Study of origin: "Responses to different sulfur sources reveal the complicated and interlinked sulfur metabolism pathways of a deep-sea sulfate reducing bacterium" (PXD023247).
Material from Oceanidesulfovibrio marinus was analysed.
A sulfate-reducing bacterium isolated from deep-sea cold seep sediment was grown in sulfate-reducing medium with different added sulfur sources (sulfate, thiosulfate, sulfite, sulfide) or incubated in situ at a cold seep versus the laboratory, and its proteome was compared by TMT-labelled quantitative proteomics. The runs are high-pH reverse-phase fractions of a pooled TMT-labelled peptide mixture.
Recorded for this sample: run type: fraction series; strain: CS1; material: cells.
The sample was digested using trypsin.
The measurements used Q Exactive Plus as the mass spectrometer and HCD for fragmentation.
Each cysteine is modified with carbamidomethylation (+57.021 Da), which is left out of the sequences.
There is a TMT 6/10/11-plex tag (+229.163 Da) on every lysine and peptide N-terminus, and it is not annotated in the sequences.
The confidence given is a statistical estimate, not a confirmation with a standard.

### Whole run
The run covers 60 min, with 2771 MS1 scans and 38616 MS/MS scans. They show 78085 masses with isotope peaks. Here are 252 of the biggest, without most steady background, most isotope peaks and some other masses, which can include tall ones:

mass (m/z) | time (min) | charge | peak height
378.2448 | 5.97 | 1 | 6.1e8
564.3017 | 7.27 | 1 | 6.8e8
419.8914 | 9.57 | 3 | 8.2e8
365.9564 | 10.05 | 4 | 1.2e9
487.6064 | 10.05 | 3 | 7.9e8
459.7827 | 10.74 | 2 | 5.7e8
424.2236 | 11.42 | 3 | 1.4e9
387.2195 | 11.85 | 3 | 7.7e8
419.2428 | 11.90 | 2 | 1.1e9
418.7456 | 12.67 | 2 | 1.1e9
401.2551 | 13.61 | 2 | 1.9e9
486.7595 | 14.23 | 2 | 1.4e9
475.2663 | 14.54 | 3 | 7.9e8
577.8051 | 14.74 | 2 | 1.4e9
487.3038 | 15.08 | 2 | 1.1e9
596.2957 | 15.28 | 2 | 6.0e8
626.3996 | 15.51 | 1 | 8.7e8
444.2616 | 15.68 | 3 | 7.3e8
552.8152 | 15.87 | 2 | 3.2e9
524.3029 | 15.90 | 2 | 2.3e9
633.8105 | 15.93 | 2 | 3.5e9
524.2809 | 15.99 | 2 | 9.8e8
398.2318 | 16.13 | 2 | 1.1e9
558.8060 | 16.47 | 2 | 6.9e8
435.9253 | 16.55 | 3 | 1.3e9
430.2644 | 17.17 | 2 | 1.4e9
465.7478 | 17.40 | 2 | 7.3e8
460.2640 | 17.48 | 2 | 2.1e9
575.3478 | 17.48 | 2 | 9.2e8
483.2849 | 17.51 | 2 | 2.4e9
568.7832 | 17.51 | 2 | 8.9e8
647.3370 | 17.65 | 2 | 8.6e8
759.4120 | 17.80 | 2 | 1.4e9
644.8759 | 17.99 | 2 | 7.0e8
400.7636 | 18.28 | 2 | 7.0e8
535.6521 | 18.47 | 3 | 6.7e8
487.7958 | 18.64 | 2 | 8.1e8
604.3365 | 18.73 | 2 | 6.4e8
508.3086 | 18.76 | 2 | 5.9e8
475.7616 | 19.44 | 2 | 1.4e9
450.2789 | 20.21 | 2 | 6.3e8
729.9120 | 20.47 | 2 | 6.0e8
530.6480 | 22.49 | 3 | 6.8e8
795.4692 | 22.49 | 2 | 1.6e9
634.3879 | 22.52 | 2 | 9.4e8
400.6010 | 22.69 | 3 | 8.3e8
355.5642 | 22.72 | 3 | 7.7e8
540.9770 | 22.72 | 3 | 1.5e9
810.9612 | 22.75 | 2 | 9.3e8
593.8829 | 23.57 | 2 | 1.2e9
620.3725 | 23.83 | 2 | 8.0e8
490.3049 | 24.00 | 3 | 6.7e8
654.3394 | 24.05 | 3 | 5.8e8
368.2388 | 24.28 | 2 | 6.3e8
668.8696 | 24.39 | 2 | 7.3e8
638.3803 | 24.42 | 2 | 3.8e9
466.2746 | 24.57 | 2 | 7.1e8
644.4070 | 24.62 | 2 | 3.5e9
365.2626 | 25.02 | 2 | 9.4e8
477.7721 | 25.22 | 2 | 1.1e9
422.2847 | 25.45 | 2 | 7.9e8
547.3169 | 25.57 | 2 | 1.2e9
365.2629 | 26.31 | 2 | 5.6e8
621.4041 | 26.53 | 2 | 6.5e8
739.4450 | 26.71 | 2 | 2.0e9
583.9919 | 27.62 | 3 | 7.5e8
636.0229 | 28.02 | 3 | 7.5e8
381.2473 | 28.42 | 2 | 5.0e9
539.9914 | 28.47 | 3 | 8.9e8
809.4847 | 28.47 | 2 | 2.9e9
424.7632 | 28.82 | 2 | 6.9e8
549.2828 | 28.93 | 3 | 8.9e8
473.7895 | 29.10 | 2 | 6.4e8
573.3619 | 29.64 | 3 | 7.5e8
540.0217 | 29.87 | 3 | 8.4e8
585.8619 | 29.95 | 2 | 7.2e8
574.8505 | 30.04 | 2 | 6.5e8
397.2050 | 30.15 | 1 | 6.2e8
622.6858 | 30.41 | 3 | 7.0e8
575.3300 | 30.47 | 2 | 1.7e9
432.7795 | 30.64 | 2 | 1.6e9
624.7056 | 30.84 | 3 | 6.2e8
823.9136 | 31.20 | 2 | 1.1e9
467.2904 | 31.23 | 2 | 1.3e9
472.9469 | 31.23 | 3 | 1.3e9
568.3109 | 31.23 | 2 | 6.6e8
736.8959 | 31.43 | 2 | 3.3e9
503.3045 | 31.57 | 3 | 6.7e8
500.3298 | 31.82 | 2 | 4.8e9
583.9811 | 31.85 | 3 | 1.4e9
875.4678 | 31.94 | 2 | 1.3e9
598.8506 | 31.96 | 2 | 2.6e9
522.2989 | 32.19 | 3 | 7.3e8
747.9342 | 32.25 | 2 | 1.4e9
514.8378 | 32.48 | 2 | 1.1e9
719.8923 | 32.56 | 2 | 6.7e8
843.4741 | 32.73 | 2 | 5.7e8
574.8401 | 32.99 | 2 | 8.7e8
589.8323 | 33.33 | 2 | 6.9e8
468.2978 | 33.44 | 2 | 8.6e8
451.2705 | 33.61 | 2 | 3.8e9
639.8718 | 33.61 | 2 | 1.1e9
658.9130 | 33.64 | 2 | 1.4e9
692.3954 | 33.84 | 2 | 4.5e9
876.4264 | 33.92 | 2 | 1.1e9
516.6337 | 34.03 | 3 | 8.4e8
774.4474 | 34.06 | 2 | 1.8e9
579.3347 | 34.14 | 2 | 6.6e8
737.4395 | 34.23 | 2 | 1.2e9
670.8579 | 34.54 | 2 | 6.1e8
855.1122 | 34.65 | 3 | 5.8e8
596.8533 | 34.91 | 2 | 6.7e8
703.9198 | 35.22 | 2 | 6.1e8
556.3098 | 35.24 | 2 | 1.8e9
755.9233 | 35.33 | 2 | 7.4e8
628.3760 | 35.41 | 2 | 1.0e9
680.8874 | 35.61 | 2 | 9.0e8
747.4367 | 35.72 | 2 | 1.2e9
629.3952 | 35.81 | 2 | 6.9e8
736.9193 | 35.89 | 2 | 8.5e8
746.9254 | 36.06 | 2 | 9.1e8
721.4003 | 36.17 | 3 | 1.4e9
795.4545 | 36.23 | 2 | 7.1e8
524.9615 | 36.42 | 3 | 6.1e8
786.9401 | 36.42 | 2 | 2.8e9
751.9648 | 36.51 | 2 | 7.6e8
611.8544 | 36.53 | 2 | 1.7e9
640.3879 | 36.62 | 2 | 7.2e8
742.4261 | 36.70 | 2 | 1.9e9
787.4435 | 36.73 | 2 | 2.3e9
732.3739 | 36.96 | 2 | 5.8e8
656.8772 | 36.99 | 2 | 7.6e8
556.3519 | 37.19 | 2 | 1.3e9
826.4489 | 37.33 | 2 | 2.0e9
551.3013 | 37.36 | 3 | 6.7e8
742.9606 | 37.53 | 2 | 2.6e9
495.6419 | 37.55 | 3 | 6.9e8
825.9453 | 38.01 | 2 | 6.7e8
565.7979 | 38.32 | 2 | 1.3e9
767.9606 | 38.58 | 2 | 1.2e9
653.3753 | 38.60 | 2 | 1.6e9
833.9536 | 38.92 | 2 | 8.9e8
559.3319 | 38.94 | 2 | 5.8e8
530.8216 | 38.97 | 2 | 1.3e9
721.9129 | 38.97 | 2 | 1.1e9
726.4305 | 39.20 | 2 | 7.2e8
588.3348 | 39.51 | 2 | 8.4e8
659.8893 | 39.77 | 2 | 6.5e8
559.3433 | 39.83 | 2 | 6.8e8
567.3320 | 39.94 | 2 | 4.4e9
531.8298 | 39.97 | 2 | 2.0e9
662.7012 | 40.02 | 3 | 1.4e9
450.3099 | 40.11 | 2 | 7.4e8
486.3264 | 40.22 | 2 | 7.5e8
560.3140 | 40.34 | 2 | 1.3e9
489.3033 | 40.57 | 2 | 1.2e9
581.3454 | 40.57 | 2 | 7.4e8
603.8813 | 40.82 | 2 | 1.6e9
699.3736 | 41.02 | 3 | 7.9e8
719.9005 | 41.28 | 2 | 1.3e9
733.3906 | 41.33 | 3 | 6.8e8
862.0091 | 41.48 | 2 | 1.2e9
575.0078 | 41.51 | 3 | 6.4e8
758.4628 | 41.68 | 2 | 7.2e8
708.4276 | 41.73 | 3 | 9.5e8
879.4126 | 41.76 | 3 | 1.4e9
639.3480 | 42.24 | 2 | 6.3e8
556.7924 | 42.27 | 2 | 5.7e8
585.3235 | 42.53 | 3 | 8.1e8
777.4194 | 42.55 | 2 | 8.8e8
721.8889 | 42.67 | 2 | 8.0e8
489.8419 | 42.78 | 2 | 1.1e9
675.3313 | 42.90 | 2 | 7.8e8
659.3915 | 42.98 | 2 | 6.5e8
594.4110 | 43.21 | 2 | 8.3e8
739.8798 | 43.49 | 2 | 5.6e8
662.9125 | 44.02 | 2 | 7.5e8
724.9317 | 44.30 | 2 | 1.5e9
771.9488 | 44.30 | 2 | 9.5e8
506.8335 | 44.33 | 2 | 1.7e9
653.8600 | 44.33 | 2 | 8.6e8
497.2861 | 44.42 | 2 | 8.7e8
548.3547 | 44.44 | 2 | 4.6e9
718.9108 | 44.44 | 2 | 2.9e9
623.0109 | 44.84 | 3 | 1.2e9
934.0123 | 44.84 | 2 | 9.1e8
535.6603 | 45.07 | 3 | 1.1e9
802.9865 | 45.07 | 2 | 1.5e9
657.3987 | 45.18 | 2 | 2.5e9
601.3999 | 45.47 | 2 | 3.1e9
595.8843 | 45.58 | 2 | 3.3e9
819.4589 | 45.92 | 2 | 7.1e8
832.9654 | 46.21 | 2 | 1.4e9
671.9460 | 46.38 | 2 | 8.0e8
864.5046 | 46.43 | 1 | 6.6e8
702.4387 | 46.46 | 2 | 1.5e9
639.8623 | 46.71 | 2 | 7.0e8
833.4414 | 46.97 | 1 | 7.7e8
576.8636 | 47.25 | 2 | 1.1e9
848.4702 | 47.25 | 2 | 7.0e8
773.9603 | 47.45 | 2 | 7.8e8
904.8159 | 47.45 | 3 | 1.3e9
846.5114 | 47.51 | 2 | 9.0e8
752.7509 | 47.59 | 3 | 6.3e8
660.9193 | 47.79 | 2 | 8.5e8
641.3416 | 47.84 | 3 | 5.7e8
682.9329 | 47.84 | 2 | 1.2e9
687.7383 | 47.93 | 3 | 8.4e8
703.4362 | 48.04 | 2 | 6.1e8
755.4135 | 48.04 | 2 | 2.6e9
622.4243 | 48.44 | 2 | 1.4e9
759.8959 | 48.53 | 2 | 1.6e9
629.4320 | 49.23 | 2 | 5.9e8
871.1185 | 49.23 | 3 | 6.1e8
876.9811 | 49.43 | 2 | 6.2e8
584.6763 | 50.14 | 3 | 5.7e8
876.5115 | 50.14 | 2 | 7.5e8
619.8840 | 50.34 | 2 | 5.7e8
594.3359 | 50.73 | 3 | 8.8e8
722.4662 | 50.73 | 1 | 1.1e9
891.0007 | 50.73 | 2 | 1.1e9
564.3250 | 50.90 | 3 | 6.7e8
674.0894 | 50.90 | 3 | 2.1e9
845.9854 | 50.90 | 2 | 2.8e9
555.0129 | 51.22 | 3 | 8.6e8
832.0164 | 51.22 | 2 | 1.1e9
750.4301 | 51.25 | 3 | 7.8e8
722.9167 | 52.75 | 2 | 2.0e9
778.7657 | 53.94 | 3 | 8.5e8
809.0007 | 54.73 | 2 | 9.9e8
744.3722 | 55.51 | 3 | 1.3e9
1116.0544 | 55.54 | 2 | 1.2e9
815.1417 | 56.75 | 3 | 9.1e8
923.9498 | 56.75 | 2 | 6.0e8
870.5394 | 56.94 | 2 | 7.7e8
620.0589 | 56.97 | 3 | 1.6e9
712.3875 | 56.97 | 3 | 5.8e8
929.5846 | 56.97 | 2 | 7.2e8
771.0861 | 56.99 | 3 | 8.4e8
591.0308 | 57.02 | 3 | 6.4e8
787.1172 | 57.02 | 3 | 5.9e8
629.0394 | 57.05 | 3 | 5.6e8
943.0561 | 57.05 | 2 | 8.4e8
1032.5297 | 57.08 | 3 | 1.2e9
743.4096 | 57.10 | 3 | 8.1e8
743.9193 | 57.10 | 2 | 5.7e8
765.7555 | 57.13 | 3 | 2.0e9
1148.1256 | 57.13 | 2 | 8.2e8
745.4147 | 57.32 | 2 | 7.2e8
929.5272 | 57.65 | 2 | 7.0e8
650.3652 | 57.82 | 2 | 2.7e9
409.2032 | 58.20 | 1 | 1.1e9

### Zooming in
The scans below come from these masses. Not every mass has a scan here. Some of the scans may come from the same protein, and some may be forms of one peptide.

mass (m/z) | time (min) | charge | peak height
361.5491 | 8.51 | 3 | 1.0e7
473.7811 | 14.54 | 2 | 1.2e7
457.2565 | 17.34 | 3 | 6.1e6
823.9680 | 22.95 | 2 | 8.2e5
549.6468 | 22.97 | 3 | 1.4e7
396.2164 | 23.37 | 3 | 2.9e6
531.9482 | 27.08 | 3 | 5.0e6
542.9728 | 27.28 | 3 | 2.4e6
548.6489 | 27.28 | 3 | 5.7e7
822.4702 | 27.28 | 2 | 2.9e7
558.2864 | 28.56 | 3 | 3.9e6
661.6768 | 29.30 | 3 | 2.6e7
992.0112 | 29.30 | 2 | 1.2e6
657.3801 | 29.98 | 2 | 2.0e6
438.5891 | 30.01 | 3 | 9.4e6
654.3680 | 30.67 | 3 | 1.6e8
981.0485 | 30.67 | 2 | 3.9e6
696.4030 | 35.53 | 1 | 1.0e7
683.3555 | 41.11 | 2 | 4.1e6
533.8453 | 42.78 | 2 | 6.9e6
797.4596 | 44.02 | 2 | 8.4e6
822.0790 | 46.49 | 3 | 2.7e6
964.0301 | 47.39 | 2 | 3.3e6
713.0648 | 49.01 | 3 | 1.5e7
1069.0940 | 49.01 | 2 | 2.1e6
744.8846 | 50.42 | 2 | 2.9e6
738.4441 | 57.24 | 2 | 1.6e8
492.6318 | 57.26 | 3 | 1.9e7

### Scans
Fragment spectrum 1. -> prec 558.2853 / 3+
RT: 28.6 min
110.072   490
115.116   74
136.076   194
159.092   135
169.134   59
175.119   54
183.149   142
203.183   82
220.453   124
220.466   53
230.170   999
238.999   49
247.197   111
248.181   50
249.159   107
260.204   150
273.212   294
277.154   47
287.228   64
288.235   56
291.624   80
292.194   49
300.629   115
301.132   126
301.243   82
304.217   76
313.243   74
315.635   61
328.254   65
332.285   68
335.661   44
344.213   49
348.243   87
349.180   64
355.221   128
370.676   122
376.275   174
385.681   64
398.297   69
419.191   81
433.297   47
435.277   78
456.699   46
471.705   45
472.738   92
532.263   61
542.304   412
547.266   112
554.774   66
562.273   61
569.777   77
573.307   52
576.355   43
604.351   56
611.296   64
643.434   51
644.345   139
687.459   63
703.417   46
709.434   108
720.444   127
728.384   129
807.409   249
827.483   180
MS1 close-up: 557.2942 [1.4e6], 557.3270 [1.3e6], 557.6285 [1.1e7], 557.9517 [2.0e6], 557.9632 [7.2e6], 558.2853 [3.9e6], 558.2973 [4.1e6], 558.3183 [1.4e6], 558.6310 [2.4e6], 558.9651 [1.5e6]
Best candidate: DVEAYHWPGNVR picked at isotope +1 (confidence 0.90)
Fragment annotation:
  110.07 imm H
  136.08 imm Y
  159.09 imm W
  175.12 y1
  230.17 whole tag
  472.74 b6²⁺
  542.30 y5
  573.31 b3
  644.35 b4
  728.38 y6
  807.41 b5

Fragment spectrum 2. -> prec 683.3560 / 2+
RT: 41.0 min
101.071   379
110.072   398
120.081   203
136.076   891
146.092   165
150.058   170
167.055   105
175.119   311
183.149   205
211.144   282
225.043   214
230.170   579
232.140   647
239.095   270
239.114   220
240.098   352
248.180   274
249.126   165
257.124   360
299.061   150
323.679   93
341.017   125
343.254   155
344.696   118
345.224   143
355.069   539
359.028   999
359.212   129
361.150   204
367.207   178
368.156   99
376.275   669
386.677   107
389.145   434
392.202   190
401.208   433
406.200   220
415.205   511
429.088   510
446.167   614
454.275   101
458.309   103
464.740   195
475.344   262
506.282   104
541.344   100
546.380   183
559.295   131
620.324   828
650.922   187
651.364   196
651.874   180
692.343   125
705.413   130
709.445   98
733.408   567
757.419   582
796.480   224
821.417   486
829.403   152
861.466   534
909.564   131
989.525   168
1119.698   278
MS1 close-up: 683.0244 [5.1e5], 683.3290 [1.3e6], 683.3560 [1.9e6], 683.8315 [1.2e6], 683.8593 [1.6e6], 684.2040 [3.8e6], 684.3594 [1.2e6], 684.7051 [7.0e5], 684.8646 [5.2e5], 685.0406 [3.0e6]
Best candidate: EFNIQQQVM (confidence 0.99)
Fragment annotation:
  101.07 imm Q
  120.08 imm F
  150.06 y1
  230.17 whole tag
  249.13 y2
  359.21 b1
  506.28 b2
  620.32 b3
  705.41 a4
  733.41 b4
  861.47 b5
  989.53 b6

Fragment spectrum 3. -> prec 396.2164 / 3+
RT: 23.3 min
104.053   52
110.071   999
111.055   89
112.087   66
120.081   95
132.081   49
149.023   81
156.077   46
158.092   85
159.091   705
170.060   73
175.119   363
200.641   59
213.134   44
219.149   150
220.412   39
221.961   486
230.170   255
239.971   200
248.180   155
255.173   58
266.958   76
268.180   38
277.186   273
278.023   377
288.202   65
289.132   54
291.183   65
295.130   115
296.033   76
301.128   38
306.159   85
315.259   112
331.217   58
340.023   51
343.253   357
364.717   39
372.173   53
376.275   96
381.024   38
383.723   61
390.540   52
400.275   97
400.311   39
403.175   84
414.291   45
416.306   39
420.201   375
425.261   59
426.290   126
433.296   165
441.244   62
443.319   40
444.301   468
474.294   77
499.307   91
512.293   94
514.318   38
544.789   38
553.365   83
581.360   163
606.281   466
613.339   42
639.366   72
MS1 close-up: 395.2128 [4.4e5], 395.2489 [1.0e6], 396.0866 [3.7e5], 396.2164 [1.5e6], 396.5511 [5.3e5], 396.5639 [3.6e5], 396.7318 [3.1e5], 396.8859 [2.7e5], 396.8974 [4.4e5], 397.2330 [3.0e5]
Best candidate: ITHWNMR (confidence 0.99)
Fragment annotation:
  104.05 imm M
  110.07 imm H
  112.09 imm R-NH3
  158.09 y1-NH3
  159.09 imm W
  175.12 y1
  230.17 whole tag
  289.13 y2-NH3
  291.18 b3²⁺
  295.13 y4-NH3²⁺
  301.13 internal-WN
  306.16 y2
  315.26 a1
  343.25 b1
  372.17 y5²⁺
  390.54 p-NH3³⁺
  403.18 y3-NH3
  416.31 a2
  420.20 y3
  426.29 b2-H2O
  441.24 b5²⁺
  444.30 b2
  553.37 a3
  581.36 b3
  606.28 y4

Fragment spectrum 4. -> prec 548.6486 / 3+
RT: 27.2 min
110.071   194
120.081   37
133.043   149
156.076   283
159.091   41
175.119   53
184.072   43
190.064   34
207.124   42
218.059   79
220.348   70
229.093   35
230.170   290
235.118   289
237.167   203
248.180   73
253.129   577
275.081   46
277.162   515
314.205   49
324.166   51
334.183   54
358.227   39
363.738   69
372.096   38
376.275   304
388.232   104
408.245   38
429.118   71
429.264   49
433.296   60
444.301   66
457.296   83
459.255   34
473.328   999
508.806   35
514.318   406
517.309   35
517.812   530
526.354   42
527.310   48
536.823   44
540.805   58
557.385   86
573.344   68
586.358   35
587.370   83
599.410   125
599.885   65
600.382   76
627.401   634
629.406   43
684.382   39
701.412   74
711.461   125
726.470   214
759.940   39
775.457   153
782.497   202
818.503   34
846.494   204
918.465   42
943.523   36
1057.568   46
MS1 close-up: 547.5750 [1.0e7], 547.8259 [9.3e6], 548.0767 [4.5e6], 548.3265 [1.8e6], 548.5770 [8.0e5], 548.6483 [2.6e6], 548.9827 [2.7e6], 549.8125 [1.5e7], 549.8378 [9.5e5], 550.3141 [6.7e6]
Best candidate: GAVGIVGCNNPK (confidence 0.99)
Fragment annotation:
  133.04 imm C(cam)
  230.17 whole tag
  237.17 y2²⁺
  358.23 b2
  376.28 y1
  457.30 b3
  473.33 y2
  514.32 b4
  587.37 y3
  599.41 a5
  627.40 b5
  684.38 y4-NH3
  701.41 y4
  726.47 b6
  918.47 y6
  943.52 b8
  1057.57 b9

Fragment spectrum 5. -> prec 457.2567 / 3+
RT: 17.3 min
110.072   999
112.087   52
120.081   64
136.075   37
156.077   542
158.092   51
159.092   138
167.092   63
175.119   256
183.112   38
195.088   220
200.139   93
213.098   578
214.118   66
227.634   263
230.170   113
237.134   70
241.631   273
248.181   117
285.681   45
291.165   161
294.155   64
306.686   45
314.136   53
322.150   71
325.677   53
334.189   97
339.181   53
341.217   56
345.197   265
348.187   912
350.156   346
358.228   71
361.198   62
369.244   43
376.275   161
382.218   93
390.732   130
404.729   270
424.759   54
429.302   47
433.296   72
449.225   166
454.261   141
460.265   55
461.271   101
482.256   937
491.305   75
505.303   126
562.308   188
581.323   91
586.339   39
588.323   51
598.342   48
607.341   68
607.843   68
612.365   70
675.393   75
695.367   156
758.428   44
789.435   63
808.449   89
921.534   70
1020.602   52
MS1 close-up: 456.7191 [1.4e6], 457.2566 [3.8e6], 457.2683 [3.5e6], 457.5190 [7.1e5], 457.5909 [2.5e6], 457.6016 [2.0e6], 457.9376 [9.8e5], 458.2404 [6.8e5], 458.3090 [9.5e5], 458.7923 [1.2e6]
Best candidate: DHVNILVHGH (confidence 0.99)
Fragment annotation:
  110.07 imm H
  156.08 y1
  195.09 y2-H2O
  213.10 y2
  214.12 internal-VN
  230.17 whole tag
  237.13 internal-HV
  241.63 b2²⁺
  291.17 b3²⁺
  294.16 internal-VHG
  339.18 b4-H2O²⁺
  341.22 internal-NIL
  345.20 b1
  348.19 b4²⁺
  350.16 y3
  404.73 b5²⁺
  449.23 y4
  454.26 a2
  461.27 b6²⁺
  482.26 b2
  562.31 y5
  581.32 b3
  607.84 b9²⁺
  675.39 y6
  695.37 b4
  789.44 y7
  808.45 b5
  921.53 b6
  1020.60 b7

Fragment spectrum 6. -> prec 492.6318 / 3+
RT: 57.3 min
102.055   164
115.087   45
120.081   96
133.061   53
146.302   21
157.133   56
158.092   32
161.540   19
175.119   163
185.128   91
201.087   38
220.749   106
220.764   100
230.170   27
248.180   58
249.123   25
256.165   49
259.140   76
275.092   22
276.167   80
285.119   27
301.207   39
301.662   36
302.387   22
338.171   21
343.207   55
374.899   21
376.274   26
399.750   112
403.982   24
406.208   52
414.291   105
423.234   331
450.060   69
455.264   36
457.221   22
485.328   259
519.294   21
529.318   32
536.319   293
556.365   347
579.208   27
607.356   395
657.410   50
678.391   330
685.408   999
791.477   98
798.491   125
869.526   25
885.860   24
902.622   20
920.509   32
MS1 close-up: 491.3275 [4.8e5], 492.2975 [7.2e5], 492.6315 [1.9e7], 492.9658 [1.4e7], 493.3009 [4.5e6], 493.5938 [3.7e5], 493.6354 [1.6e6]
Best candidate: AIAAELAALFTR (confidence 0.99)
Fragment annotation:
  102.06 imm E
  120.08 imm F
  157.13 internal-IA-CO
  158.09 y1-NH3
  175.12 y1
  185.13 internal-IA
  201.09 internal-AE
  230.17 whole tag
  249.12 internal-FT
  256.17 internal-IAA
  259.14 y2-NH3
  276.17 y2
  301.21 b1
  406.21 y3-NH3
  414.29 b2
  423.23 y3
  485.33 b3
  519.29 y4-NH3
  536.32 y4
  556.37 b4
  607.36 y5
  657.41 a5
  678.39 y6
  685.41 b5
  791.48 y7
  798.49 b6
  869.53 b7

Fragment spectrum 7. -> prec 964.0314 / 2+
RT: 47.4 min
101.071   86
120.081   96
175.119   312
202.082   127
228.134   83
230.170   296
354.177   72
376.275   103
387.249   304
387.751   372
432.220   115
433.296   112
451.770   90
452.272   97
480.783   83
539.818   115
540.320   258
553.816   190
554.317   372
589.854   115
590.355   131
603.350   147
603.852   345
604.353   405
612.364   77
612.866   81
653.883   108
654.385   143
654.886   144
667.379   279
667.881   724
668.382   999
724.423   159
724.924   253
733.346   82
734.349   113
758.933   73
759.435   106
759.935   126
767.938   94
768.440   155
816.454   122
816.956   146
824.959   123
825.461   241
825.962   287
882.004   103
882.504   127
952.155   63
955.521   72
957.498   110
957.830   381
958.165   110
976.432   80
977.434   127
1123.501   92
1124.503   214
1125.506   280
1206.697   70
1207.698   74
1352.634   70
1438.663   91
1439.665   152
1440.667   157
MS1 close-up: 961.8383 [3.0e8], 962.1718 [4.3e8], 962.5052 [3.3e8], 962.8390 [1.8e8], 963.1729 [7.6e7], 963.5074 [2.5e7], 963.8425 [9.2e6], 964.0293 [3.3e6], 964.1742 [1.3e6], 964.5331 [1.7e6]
Best candidate: EFNIQQQVMGFK (confidence 0.60)
Fragment annotation:
  101.07 imm Q
  120.08 imm F
  230.17 whole tag
  376.28 y1
  955.52 p-NH3²⁺

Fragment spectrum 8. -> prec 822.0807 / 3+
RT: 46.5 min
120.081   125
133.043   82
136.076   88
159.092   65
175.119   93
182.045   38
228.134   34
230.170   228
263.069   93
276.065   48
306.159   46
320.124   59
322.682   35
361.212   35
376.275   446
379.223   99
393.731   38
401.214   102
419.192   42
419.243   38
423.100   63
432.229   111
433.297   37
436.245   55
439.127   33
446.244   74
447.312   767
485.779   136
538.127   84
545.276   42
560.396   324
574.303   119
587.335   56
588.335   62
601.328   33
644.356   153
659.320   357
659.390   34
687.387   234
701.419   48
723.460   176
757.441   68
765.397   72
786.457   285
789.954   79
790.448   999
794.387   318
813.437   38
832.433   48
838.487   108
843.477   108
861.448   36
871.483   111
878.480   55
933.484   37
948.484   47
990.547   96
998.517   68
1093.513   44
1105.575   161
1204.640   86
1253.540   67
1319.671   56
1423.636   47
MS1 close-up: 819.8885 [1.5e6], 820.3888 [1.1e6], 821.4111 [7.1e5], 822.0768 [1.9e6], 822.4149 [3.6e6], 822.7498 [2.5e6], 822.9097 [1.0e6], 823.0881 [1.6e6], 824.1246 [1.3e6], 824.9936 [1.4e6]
Best candidate: SAGAAGINVAGLCCTGNELLMR (confidence 0.90)
Fragment annotation:
  133.04 imm C(cam)
  175.12 y1
  230.17 whole tag
  306.16 y2
  419.24 y3
  587.34 b5
  644.36 b6
  757.44 b7
  832.43 y7
  871.48 b8
  933.48 y8
  1093.51 y9
  1253.54 y10
  1423.64 y12

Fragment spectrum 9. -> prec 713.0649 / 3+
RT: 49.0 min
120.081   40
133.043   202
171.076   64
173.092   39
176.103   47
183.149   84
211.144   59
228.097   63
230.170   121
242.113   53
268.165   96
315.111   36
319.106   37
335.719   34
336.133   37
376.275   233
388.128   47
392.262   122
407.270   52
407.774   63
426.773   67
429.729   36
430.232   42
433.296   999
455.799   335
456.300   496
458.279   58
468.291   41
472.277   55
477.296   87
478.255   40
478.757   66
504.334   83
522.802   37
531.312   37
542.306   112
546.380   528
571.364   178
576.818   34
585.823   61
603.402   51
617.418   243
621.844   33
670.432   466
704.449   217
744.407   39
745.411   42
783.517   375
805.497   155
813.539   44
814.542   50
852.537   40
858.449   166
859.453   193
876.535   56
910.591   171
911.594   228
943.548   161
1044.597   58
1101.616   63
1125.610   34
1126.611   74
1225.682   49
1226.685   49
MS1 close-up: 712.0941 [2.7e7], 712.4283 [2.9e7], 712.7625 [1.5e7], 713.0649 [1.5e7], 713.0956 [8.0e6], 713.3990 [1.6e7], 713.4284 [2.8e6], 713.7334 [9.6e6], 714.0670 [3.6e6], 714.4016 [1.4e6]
Best candidate: DILVLCTGCATSALGK (confidence 0.99)
Fragment annotation:
  133.04 imm C(cam)
  173.09 internal-AT
  230.17 whole tag
  319.11 internal-CTG
  376.28 y1
  433.30 y2
  458.28 b2
  546.38 y3
  571.36 b3
  617.42 y4
  670.43 b4
  704.45 y5
  783.52 b5
  805.50 y6
  876.54 y7
  943.55 b6
  1044.60 b7
  1101.62 b8

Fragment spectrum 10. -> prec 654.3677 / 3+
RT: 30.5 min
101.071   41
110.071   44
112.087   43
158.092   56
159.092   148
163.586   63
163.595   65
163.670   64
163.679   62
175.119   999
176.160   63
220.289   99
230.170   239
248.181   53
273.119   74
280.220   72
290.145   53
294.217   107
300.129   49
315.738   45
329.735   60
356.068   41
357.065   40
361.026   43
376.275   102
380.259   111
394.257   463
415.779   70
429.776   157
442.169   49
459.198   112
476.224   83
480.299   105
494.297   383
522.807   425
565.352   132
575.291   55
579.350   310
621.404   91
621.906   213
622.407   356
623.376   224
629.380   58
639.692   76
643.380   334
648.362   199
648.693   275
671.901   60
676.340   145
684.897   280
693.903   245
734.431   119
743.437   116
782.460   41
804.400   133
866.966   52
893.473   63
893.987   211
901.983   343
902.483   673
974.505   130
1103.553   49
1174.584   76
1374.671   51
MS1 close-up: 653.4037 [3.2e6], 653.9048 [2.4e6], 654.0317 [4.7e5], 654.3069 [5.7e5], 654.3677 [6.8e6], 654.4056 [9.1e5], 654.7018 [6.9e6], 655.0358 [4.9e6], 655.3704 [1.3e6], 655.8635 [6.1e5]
Best candidate: KAEAEGIQTVWDR (confidence 0.99)
Fragment annotation:
  101.07 imm Q
  112.09 imm R-NH3
  158.09 y1-NH3
  159.09 imm W
  175.12 y1
  230.17 whole tag
  273.12 y2-NH3
  290.15 y2
  294.22 b1²⁺
  329.74 b2²⁺
  394.26 b3²⁺
  429.78 b4²⁺
  459.20 y3-NH3
  476.22 y3
  494.30 b5²⁺
  522.81 b6²⁺
  575.29 y4
  579.35 b7²⁺
  643.38 b8²⁺
  648.36 p-H2O³⁺
  648.69 p-NH3³⁺
  676.34 y5
  684.90 b9-H2O²⁺
  693.90 b9²⁺
  734.43 b10-H2O²⁺
  743.44 b10²⁺
  804.40 y6
  893.99 b12²⁺
  974.51 y8
  1103.55 y9
  1174.58 y10
  1374.67 y12

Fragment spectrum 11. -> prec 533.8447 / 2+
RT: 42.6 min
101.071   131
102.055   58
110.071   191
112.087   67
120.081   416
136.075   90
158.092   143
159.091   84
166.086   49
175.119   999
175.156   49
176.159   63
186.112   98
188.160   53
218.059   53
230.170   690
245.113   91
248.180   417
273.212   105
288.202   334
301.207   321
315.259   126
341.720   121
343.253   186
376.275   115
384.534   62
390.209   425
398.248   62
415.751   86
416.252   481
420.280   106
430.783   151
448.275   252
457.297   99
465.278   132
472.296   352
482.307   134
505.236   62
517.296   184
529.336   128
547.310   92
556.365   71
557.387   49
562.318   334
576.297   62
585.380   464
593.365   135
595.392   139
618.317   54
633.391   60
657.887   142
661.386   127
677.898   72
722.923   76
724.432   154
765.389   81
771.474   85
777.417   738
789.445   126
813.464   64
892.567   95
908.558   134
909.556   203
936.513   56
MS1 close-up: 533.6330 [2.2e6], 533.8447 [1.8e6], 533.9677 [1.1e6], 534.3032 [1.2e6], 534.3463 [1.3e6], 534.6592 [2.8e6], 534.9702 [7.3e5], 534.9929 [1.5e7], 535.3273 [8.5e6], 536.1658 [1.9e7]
Best candidate: LEIPPLR (confidence 0.25) or IELPPLR (confidence 0.25) or IEIPPLR (confidence 0.20) or LELPPLR (confidence 0.20)
I/L variants: identical fragment masses.
Fragment annotation (first sequence):
  102.06 imm E
  112.09 imm R-NH3
  158.09 y1-NH3
  175.12 y1
  230.17 whole tag
  288.20 y2
  315.26 a1
  343.25 b1
  465.28 y4-NH3
  472.30 b2
  482.31 y4
  557.39 a3
  585.38 b3
  595.39 y5
  724.43 y6
  892.57 b6

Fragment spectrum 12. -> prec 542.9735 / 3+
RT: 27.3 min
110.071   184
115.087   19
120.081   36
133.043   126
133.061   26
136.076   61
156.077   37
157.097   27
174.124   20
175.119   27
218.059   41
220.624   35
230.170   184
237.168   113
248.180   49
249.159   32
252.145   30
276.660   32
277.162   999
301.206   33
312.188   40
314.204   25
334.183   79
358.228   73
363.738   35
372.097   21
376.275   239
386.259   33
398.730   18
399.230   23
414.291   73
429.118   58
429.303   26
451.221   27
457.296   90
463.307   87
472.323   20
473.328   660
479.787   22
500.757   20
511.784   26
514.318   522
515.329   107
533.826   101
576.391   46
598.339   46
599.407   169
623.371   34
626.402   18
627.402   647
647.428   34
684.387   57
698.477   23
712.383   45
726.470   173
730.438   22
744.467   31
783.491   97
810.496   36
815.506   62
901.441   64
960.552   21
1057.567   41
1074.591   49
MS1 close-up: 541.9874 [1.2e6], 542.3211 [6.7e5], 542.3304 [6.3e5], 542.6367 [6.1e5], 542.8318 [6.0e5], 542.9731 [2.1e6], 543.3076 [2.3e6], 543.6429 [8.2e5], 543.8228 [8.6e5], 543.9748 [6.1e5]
Relative to scan 4, this peptide measures about 17.03 Da lighter. The peaks in common include scan 4's b3, b4, b5, b6, b9, y1, y2 and y2²⁺. Moved by the same mass: scan 4's y4 to 684.39, y6 to 901.44.
Best candidate: GAVGIVGCNN[Ammonia-loss]PK (confidence 0.75) or GAVGIVGCN[Ammonia-loss]NPK (confidence 0.10)
The fragments leave the site open.
Fragment annotation (first sequence):
  133.04 imm C(cam)
  157.10 internal-VG
  218.06 internal-GC
  230.17 whole tag
  237.17 y2²⁺
  277.16 y3-NH3²⁺
  334.18 y4-NH3²⁺
  358.23 b2
  372.10 internal-CNN[Ammonia-loss]
  376.28 y1
  429.12 internal-GCNN[Ammonia-loss]
  429.30 a3
  451.22 y6²⁺
  457.30 b3
  473.33 y2
  500.76 y7²⁺
  514.32 b4
  599.41 a5
  627.40 b5
  684.39 y4
  698.48 a6
  726.47 b6
  783.49 b7
  901.44 y6
  1057.57 b9

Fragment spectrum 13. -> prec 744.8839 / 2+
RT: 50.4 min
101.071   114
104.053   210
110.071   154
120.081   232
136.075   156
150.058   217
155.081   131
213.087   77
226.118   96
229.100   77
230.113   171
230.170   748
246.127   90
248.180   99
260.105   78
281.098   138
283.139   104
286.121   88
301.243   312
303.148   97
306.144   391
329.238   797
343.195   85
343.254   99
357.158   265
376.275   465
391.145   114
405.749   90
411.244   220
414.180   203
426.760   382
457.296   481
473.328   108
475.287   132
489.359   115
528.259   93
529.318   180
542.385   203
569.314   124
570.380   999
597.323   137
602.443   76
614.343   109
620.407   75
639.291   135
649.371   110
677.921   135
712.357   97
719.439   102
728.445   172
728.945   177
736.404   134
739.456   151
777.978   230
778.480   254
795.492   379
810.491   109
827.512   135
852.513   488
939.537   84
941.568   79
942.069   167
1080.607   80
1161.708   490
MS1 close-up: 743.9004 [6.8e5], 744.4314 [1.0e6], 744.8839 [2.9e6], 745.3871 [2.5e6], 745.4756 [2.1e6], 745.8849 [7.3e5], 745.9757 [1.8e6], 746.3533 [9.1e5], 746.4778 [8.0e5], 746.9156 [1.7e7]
Best candidate: VQIPQGPMQMM (confidence 0.99)
Fragment annotation:
  101.07 imm Q
  104.05 imm M
  150.06 y1
  230.17 whole tag
  281.10 y2
  283.14 internal-PQG
  286.12 internal-GPM
  301.24 a1
  329.24 b1
  357.16 internal-PMQ
  391.15 y3-H2O
  414.18 internal-QGPM
  457.30 b2
  542.39 a3
  570.38 b3
  639.29 internal-PQGPMQ
  795.49 b5
  852.51 b6
  1080.61 b8

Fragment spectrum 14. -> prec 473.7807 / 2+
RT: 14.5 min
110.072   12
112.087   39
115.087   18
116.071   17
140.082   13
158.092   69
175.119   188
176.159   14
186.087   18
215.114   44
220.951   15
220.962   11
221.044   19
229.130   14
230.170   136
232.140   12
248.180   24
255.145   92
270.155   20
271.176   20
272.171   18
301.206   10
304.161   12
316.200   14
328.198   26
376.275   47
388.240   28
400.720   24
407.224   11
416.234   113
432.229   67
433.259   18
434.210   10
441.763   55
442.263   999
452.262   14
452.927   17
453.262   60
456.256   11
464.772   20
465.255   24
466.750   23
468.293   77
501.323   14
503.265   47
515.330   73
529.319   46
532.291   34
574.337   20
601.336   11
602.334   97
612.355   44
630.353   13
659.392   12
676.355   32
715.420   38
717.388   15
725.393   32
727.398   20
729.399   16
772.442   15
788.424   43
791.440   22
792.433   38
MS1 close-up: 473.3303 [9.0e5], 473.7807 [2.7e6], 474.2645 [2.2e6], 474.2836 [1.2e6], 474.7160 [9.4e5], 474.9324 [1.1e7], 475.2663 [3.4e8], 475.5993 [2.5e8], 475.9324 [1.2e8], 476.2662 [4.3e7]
Best candidate: SDAVIGR (confidence 0.99)
Fragment annotation:
  112.09 imm R-NH3
  158.09 y1-NH3
  175.12 y1
  215.11 y2-NH3
  230.17 whole tag
  232.14 y2
  328.20 y3-NH3
  432.23 b2
  464.77 p-H2O²⁺
  503.27 b3
  515.33 y5
  574.34 a4
  602.33 b4
  630.35 y6
  715.42 b5
  772.44 b6

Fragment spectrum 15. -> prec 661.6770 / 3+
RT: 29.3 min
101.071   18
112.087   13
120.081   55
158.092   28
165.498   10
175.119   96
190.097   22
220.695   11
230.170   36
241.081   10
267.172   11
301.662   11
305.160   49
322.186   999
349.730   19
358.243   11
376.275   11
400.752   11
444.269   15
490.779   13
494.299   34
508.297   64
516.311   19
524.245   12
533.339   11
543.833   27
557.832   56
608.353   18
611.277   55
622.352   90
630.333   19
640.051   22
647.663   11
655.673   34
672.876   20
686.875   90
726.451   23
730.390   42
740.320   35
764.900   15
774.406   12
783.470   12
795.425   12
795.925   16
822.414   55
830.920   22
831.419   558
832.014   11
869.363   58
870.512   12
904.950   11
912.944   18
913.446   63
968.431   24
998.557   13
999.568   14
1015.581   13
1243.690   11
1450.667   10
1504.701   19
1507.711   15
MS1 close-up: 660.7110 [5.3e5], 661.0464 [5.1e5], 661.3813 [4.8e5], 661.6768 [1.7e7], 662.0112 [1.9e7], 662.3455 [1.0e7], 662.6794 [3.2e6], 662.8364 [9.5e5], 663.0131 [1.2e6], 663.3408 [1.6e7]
Best candidate: FRPIGSQVEESSDFR (confidence 0.99)
Fragment annotation:
  101.07 imm Q
  112.09 imm R-NH3
  120.08 imm F
  158.09 y1-NH3
  175.12 y1
  230.17 whole tag
  267.17 b2²⁺
  305.16 y2-NH3
  322.19 y2
  400.75 b5²⁺
  444.27 b6²⁺
  508.30 b7²⁺
  516.31 b2-NH3
  524.25 y4
  533.34 b2
  557.83 b8²⁺
  611.28 y5
  622.35 b9²⁺
  655.67 p-H2O³⁺
  686.88 b10²⁺
  726.45 b4-NH3
  730.39 b11²⁺
  740.32 y6
  764.90 b12-H2O²⁺
  783.47 b5-NH3
  822.41 b13-H2O²⁺
  831.42 b13²⁺
  869.36 y7
  904.95 b14²⁺
  968.43 y8
  998.56 b7-NH3
  999.57 b7-NH3 isotope
  1015.58 b7
  1243.69 b9
  1450.67 y13

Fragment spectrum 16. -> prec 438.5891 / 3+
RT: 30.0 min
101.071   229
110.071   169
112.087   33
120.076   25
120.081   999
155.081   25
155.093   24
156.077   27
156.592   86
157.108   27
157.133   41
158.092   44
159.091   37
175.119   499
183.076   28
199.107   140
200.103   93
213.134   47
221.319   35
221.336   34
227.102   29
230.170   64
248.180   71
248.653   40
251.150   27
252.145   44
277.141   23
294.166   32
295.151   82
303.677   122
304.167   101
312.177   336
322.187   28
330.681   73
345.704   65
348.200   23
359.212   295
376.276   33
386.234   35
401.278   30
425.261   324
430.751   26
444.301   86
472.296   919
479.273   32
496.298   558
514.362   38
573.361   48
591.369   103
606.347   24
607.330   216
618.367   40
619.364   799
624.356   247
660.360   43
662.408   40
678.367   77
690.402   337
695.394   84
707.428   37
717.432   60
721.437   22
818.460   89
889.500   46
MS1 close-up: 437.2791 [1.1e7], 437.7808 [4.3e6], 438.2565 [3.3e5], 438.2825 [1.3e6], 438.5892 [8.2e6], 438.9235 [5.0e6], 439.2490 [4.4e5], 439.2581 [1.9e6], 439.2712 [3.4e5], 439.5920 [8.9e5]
Best candidate: ELFAQAIHR (confidence 0.99)
Fragment annotation:
  101.07 imm Q
  110.07 imm H
  112.09 imm R-NH3
  120.08 imm F
  156.59 y2²⁺
  157.11 y1-H2O
  158.09 y1-NH3
  175.12 y1
  200.10 internal-AQ
  213.13 y3²⁺
  230.17 whole tag
  248.65 y4²⁺
  251.15 internal-IH
  294.17 y2-H2O
  295.15 y2-NH3
  304.17 y5-NH3²⁺
  312.18 y2
  322.19 internal-AIH
  348.20 y6²⁺
  359.21 b1
  425.26 y3
  444.30 a2
  472.30 b2
  479.27 y4-NH3
  496.30 y4
  591.37 a3
  607.33 y5-NH3
  619.36 b3
  624.36 y5
  662.41 a4
  678.37 y6-NH3
  690.40 b4
  695.39 y6
  818.46 b5
  889.50 b6

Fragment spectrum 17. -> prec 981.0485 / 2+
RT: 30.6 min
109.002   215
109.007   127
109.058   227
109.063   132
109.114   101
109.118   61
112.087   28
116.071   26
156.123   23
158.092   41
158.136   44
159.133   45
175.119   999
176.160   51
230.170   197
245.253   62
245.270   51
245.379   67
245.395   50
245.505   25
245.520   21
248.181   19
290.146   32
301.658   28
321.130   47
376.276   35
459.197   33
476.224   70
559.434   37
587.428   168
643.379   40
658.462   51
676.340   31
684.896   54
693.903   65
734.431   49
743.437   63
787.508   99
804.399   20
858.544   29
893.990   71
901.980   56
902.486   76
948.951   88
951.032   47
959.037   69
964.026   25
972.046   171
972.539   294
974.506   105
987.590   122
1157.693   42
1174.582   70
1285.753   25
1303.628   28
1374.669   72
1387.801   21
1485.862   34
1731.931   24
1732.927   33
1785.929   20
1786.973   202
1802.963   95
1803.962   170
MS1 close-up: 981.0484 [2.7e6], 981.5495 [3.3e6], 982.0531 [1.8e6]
The same neutral mass as scan 10, at another charge and at about the same time. The peaks in common include that scan's y1, y2, y3, y5, y6, y8, y10 and y12.
Best candidate: KAEAEGIQTVWDR (confidence 0.99)
Fragment annotation:
  112.09 imm R-NH3
  158.09 y1-NH3
  175.12 y1
  230.17 whole tag
  290.15 y2
  459.20 y3-NH3
  476.22 y3
  559.43 a1
  587.43 b1
  643.38 b8²⁺
  658.46 b2
  676.34 y5
  684.90 b9-H2O²⁺
  693.90 b9²⁺
  734.43 b10-H2O²⁺
  743.44 b10²⁺
  787.51 b3
  804.40 y6
  858.54 b4
  893.99 b12²⁺
  972.05 p-H2O²⁺
  972.54 p-NH3²⁺
  974.51 y8
  987.59 b5
  1157.69 b7
  1174.58 y10
  1285.75 b8
  1303.63 y11
  1374.67 y12
  1485.86 b10
  1786.97 b12

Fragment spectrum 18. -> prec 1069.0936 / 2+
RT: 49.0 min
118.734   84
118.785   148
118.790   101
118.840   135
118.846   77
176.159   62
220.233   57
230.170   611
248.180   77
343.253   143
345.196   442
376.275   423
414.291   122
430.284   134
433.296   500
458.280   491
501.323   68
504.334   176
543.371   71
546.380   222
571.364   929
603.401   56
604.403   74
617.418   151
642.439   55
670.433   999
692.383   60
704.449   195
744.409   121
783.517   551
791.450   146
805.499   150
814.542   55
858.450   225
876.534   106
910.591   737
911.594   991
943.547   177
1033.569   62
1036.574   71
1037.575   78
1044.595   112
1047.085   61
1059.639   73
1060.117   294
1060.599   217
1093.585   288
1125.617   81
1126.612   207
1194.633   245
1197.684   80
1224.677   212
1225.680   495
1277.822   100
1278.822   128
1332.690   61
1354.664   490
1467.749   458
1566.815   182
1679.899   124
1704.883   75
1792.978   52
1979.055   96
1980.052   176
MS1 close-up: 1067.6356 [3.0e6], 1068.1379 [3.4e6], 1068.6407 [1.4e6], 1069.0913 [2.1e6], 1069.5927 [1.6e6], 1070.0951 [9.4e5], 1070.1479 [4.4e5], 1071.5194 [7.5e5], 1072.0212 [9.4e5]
Same neutral mass as scan 9, in a different charge state and at about the same time. The peaks in common include that scan's b7, y1, y2, y3, y4, y5, y6 and y7.
Best candidate: DILVLCTGCATSALGK (confidence 0.99)
Fragment annotation:
  230.17 whole tag
  345.20 b1
  376.28 y1
  430.28 a2
  433.30 y2
  458.28 b2
  543.37 a3
  546.38 y3
  571.36 b3
  617.42 y4
  642.44 a4
  670.43 b4
  704.45 y5
  783.52 b5
  805.50 y6
  876.53 y7
  943.55 b6
  1044.60 b7
  1093.59 y9
  1194.63 y10
  1332.69 b10
  1354.66 y11
  1467.75 y12
  1566.82 y13
  1679.90 y14
  1704.88 b14
  1792.98 y15

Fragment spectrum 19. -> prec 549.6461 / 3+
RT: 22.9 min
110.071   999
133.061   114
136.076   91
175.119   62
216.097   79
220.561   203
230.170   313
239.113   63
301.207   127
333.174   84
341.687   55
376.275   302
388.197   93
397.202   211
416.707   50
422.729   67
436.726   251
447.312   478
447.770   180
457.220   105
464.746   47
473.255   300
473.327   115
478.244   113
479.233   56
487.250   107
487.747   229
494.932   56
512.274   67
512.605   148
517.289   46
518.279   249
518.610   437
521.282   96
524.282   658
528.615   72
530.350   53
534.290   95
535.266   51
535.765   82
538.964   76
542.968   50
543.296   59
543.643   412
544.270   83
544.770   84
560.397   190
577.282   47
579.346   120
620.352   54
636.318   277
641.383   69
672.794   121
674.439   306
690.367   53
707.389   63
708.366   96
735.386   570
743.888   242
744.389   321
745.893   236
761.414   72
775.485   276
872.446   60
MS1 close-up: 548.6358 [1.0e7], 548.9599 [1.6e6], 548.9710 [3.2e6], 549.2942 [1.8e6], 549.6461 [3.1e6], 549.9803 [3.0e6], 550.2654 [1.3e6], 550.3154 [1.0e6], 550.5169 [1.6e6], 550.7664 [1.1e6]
Best candidate: QDYVHTNLAK (confidence 0.99)
Fragment annotation:
  110.07 imm H
  136.08 imm Y
  216.10 internal-TN
  230.17 whole tag
  239.11 internal-HT
  376.28 y1
  436.73 b5²⁺
  447.31 y2
  447.77 y6-H2O²⁺
  473.26 b2
  478.24 b6-H2O²⁺
  487.25 b6²⁺
  535.27 b7-H2O²⁺
  543.64 p-H2O³⁺
  544.27 b7²⁺
  544.77 b7²⁺ isotope
  560.40 y3
  636.32 b3
  674.44 y4
  707.39 a4
  735.39 b4
  775.49 y5
  872.45 b5

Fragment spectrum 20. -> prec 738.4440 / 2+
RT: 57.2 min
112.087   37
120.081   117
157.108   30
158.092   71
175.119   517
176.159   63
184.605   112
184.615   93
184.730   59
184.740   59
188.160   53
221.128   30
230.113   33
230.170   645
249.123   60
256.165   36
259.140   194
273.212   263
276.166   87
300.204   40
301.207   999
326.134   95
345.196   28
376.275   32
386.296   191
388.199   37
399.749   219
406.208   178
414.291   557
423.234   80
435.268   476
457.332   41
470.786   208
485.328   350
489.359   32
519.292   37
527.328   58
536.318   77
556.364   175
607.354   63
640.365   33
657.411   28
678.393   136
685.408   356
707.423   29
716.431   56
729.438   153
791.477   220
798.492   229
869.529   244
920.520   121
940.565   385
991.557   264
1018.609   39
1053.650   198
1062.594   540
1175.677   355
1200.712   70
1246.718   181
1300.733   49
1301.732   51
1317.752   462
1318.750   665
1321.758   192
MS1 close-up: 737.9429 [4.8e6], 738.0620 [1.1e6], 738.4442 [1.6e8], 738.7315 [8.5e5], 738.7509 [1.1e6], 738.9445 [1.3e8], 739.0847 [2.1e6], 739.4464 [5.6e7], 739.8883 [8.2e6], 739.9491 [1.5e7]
Same neutral mass as scan 6, at another charge and at about the same time. Shared peaks include scan 6's b7, y1, y2, y3, y4, y5, y6 and y7.
Best candidate: AIAAELAALFTR (confidence 0.99)
Fragment annotation:
  112.09 imm R-NH3
  120.08 imm F
  157.11 y1-H2O
  158.09 y1-NH3
  175.12 y1
  221.13 internal-FT-CO
  230.17 whole tag
  249.12 internal-FT
  256.17 internal-IAA
  259.14 y2-NH3
  273.21 a1
  276.17 y2
  301.21 b1
  386.30 a2
  406.21 y3-NH3
  414.29 b2
  423.23 y3
  457.33 a3
  485.33 b3
  519.29 y4-NH3
  536.32 y4
  556.36 b4
  607.35 y5
  657.41 a5
  678.39 y6
  685.41 b5
  729.44 p-H2O²⁺
  791.48 y7
  798.49 b6
  869.53 b7
  920.52 y8
  940.57 b8
  991.56 y9
  1053.65 b9
  1062.59 y10
  1175.68 y11
  1200.71 b10

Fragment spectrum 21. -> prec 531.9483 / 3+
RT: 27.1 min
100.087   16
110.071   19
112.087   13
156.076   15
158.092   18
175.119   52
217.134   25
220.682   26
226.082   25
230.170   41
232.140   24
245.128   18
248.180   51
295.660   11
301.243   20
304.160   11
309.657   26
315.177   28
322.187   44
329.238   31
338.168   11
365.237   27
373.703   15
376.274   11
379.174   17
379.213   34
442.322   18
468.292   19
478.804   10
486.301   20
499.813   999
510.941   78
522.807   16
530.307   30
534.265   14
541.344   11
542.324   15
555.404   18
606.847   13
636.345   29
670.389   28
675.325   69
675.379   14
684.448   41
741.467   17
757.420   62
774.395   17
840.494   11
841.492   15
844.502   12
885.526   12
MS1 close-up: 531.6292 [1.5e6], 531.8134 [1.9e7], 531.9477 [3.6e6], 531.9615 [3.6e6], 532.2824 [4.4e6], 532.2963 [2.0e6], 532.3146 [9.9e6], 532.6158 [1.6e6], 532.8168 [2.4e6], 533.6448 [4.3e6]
Best candidate: no reliable match

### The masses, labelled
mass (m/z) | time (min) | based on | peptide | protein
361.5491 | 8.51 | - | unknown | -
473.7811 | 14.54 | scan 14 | SDAVIGR | histidine kinase (A0ABX6NCU8)
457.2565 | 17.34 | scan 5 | DHVNILVHGH | cooS
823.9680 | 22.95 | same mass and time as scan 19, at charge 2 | QDYVHTNLAK | cooS
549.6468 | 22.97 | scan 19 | QDYVHTNLAK | cooS
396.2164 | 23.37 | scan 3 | ITHWNMR | histidine kinase (A0ABX6NCU8)
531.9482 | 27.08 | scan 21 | unknown | -
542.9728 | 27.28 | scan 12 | GAVGIVGCNN[Ammonia-loss]PK (site uncertain) | cooS
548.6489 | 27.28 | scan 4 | GAVGIVGCNNPK | cooS
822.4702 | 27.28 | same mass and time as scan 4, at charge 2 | GAVGIVGCNNPK | cooS
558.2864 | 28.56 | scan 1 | DVEAYHWPGNVR picked at isotope +1 | Sigma-54-dependent Fis family transcriptional regulator (A0ABX6NBH8)
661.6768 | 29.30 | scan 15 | FRPIGSQVEESSDFR | Sigma-54-dependent Fis family transcriptional regulator (A0ABX6NBH8)
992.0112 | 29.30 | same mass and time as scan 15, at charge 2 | FRPIGSQVEESSDFR | Sigma-54-dependent Fis family transcriptional regulator (A0ABX6NBH8)
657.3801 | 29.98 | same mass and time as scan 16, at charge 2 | ELFAQAIHR | Sigma-54-dependent Fis family transcriptional regulator (A0ABX6NBH8)
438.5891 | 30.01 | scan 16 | ELFAQAIHR | Sigma-54-dependent Fis family transcriptional regulator (A0ABX6NBH8)
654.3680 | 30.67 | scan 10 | KAEAEGIQTVWDR | cooS
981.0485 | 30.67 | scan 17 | KAEAEGIQTVWDR | cooS
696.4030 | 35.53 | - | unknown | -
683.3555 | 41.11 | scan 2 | EFNIQQQVM | Methyltransferase (A0A6P1ZED9)
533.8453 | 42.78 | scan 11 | LEIPPLR (I or L uncertain) | Sigma-54-dependent Fis family transcriptional regulator (A0ABX6NBH8)
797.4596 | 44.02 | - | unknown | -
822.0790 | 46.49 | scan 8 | SAGAAGINVAGLCCTGNELLMR | cooS
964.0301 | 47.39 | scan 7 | EFNIQQQVMGFK (uncertain) | Methyltransferase (A0A6P1ZED9), if the peptide is right
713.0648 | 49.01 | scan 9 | DILVLCTGCATSALGK | cooS
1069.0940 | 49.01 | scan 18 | DILVLCTGCATSALGK | cooS
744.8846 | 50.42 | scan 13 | VQIPQGPMQMM | cooS
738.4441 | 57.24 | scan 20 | AIAAELAALFTR | cooS
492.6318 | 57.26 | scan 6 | AIAAELAALFTR | cooS

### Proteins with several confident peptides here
- Scans 1, 11, 15 and 16: 4 peptides of Sigma-54-dependent Fis family transcriptional regulator (E8L03_02960, A0ABX6NBH8). These scans cover residues 172-180, 258-272, 303-309 and 344-355 of its 475 residues.
- Scans 3 and 14: 2 peptides of histidine kinase (E8L03_03605, A0ABX6NCU8). These scans cover residues 102-108 and 250-256 of its 620 residues.
- Scans 4, 5, 6, 8, 9, 10, 12, 13, 17, 18, 19 and 20: 8 peptides of Carbon monoxide dehydrogenase (cooS, A0ABX6NDV2). These scans cover residues 23-35, 145-156, 257-266, 289-310, 401-411, 441-452, 455-464 and 470-485 of its 628 residues.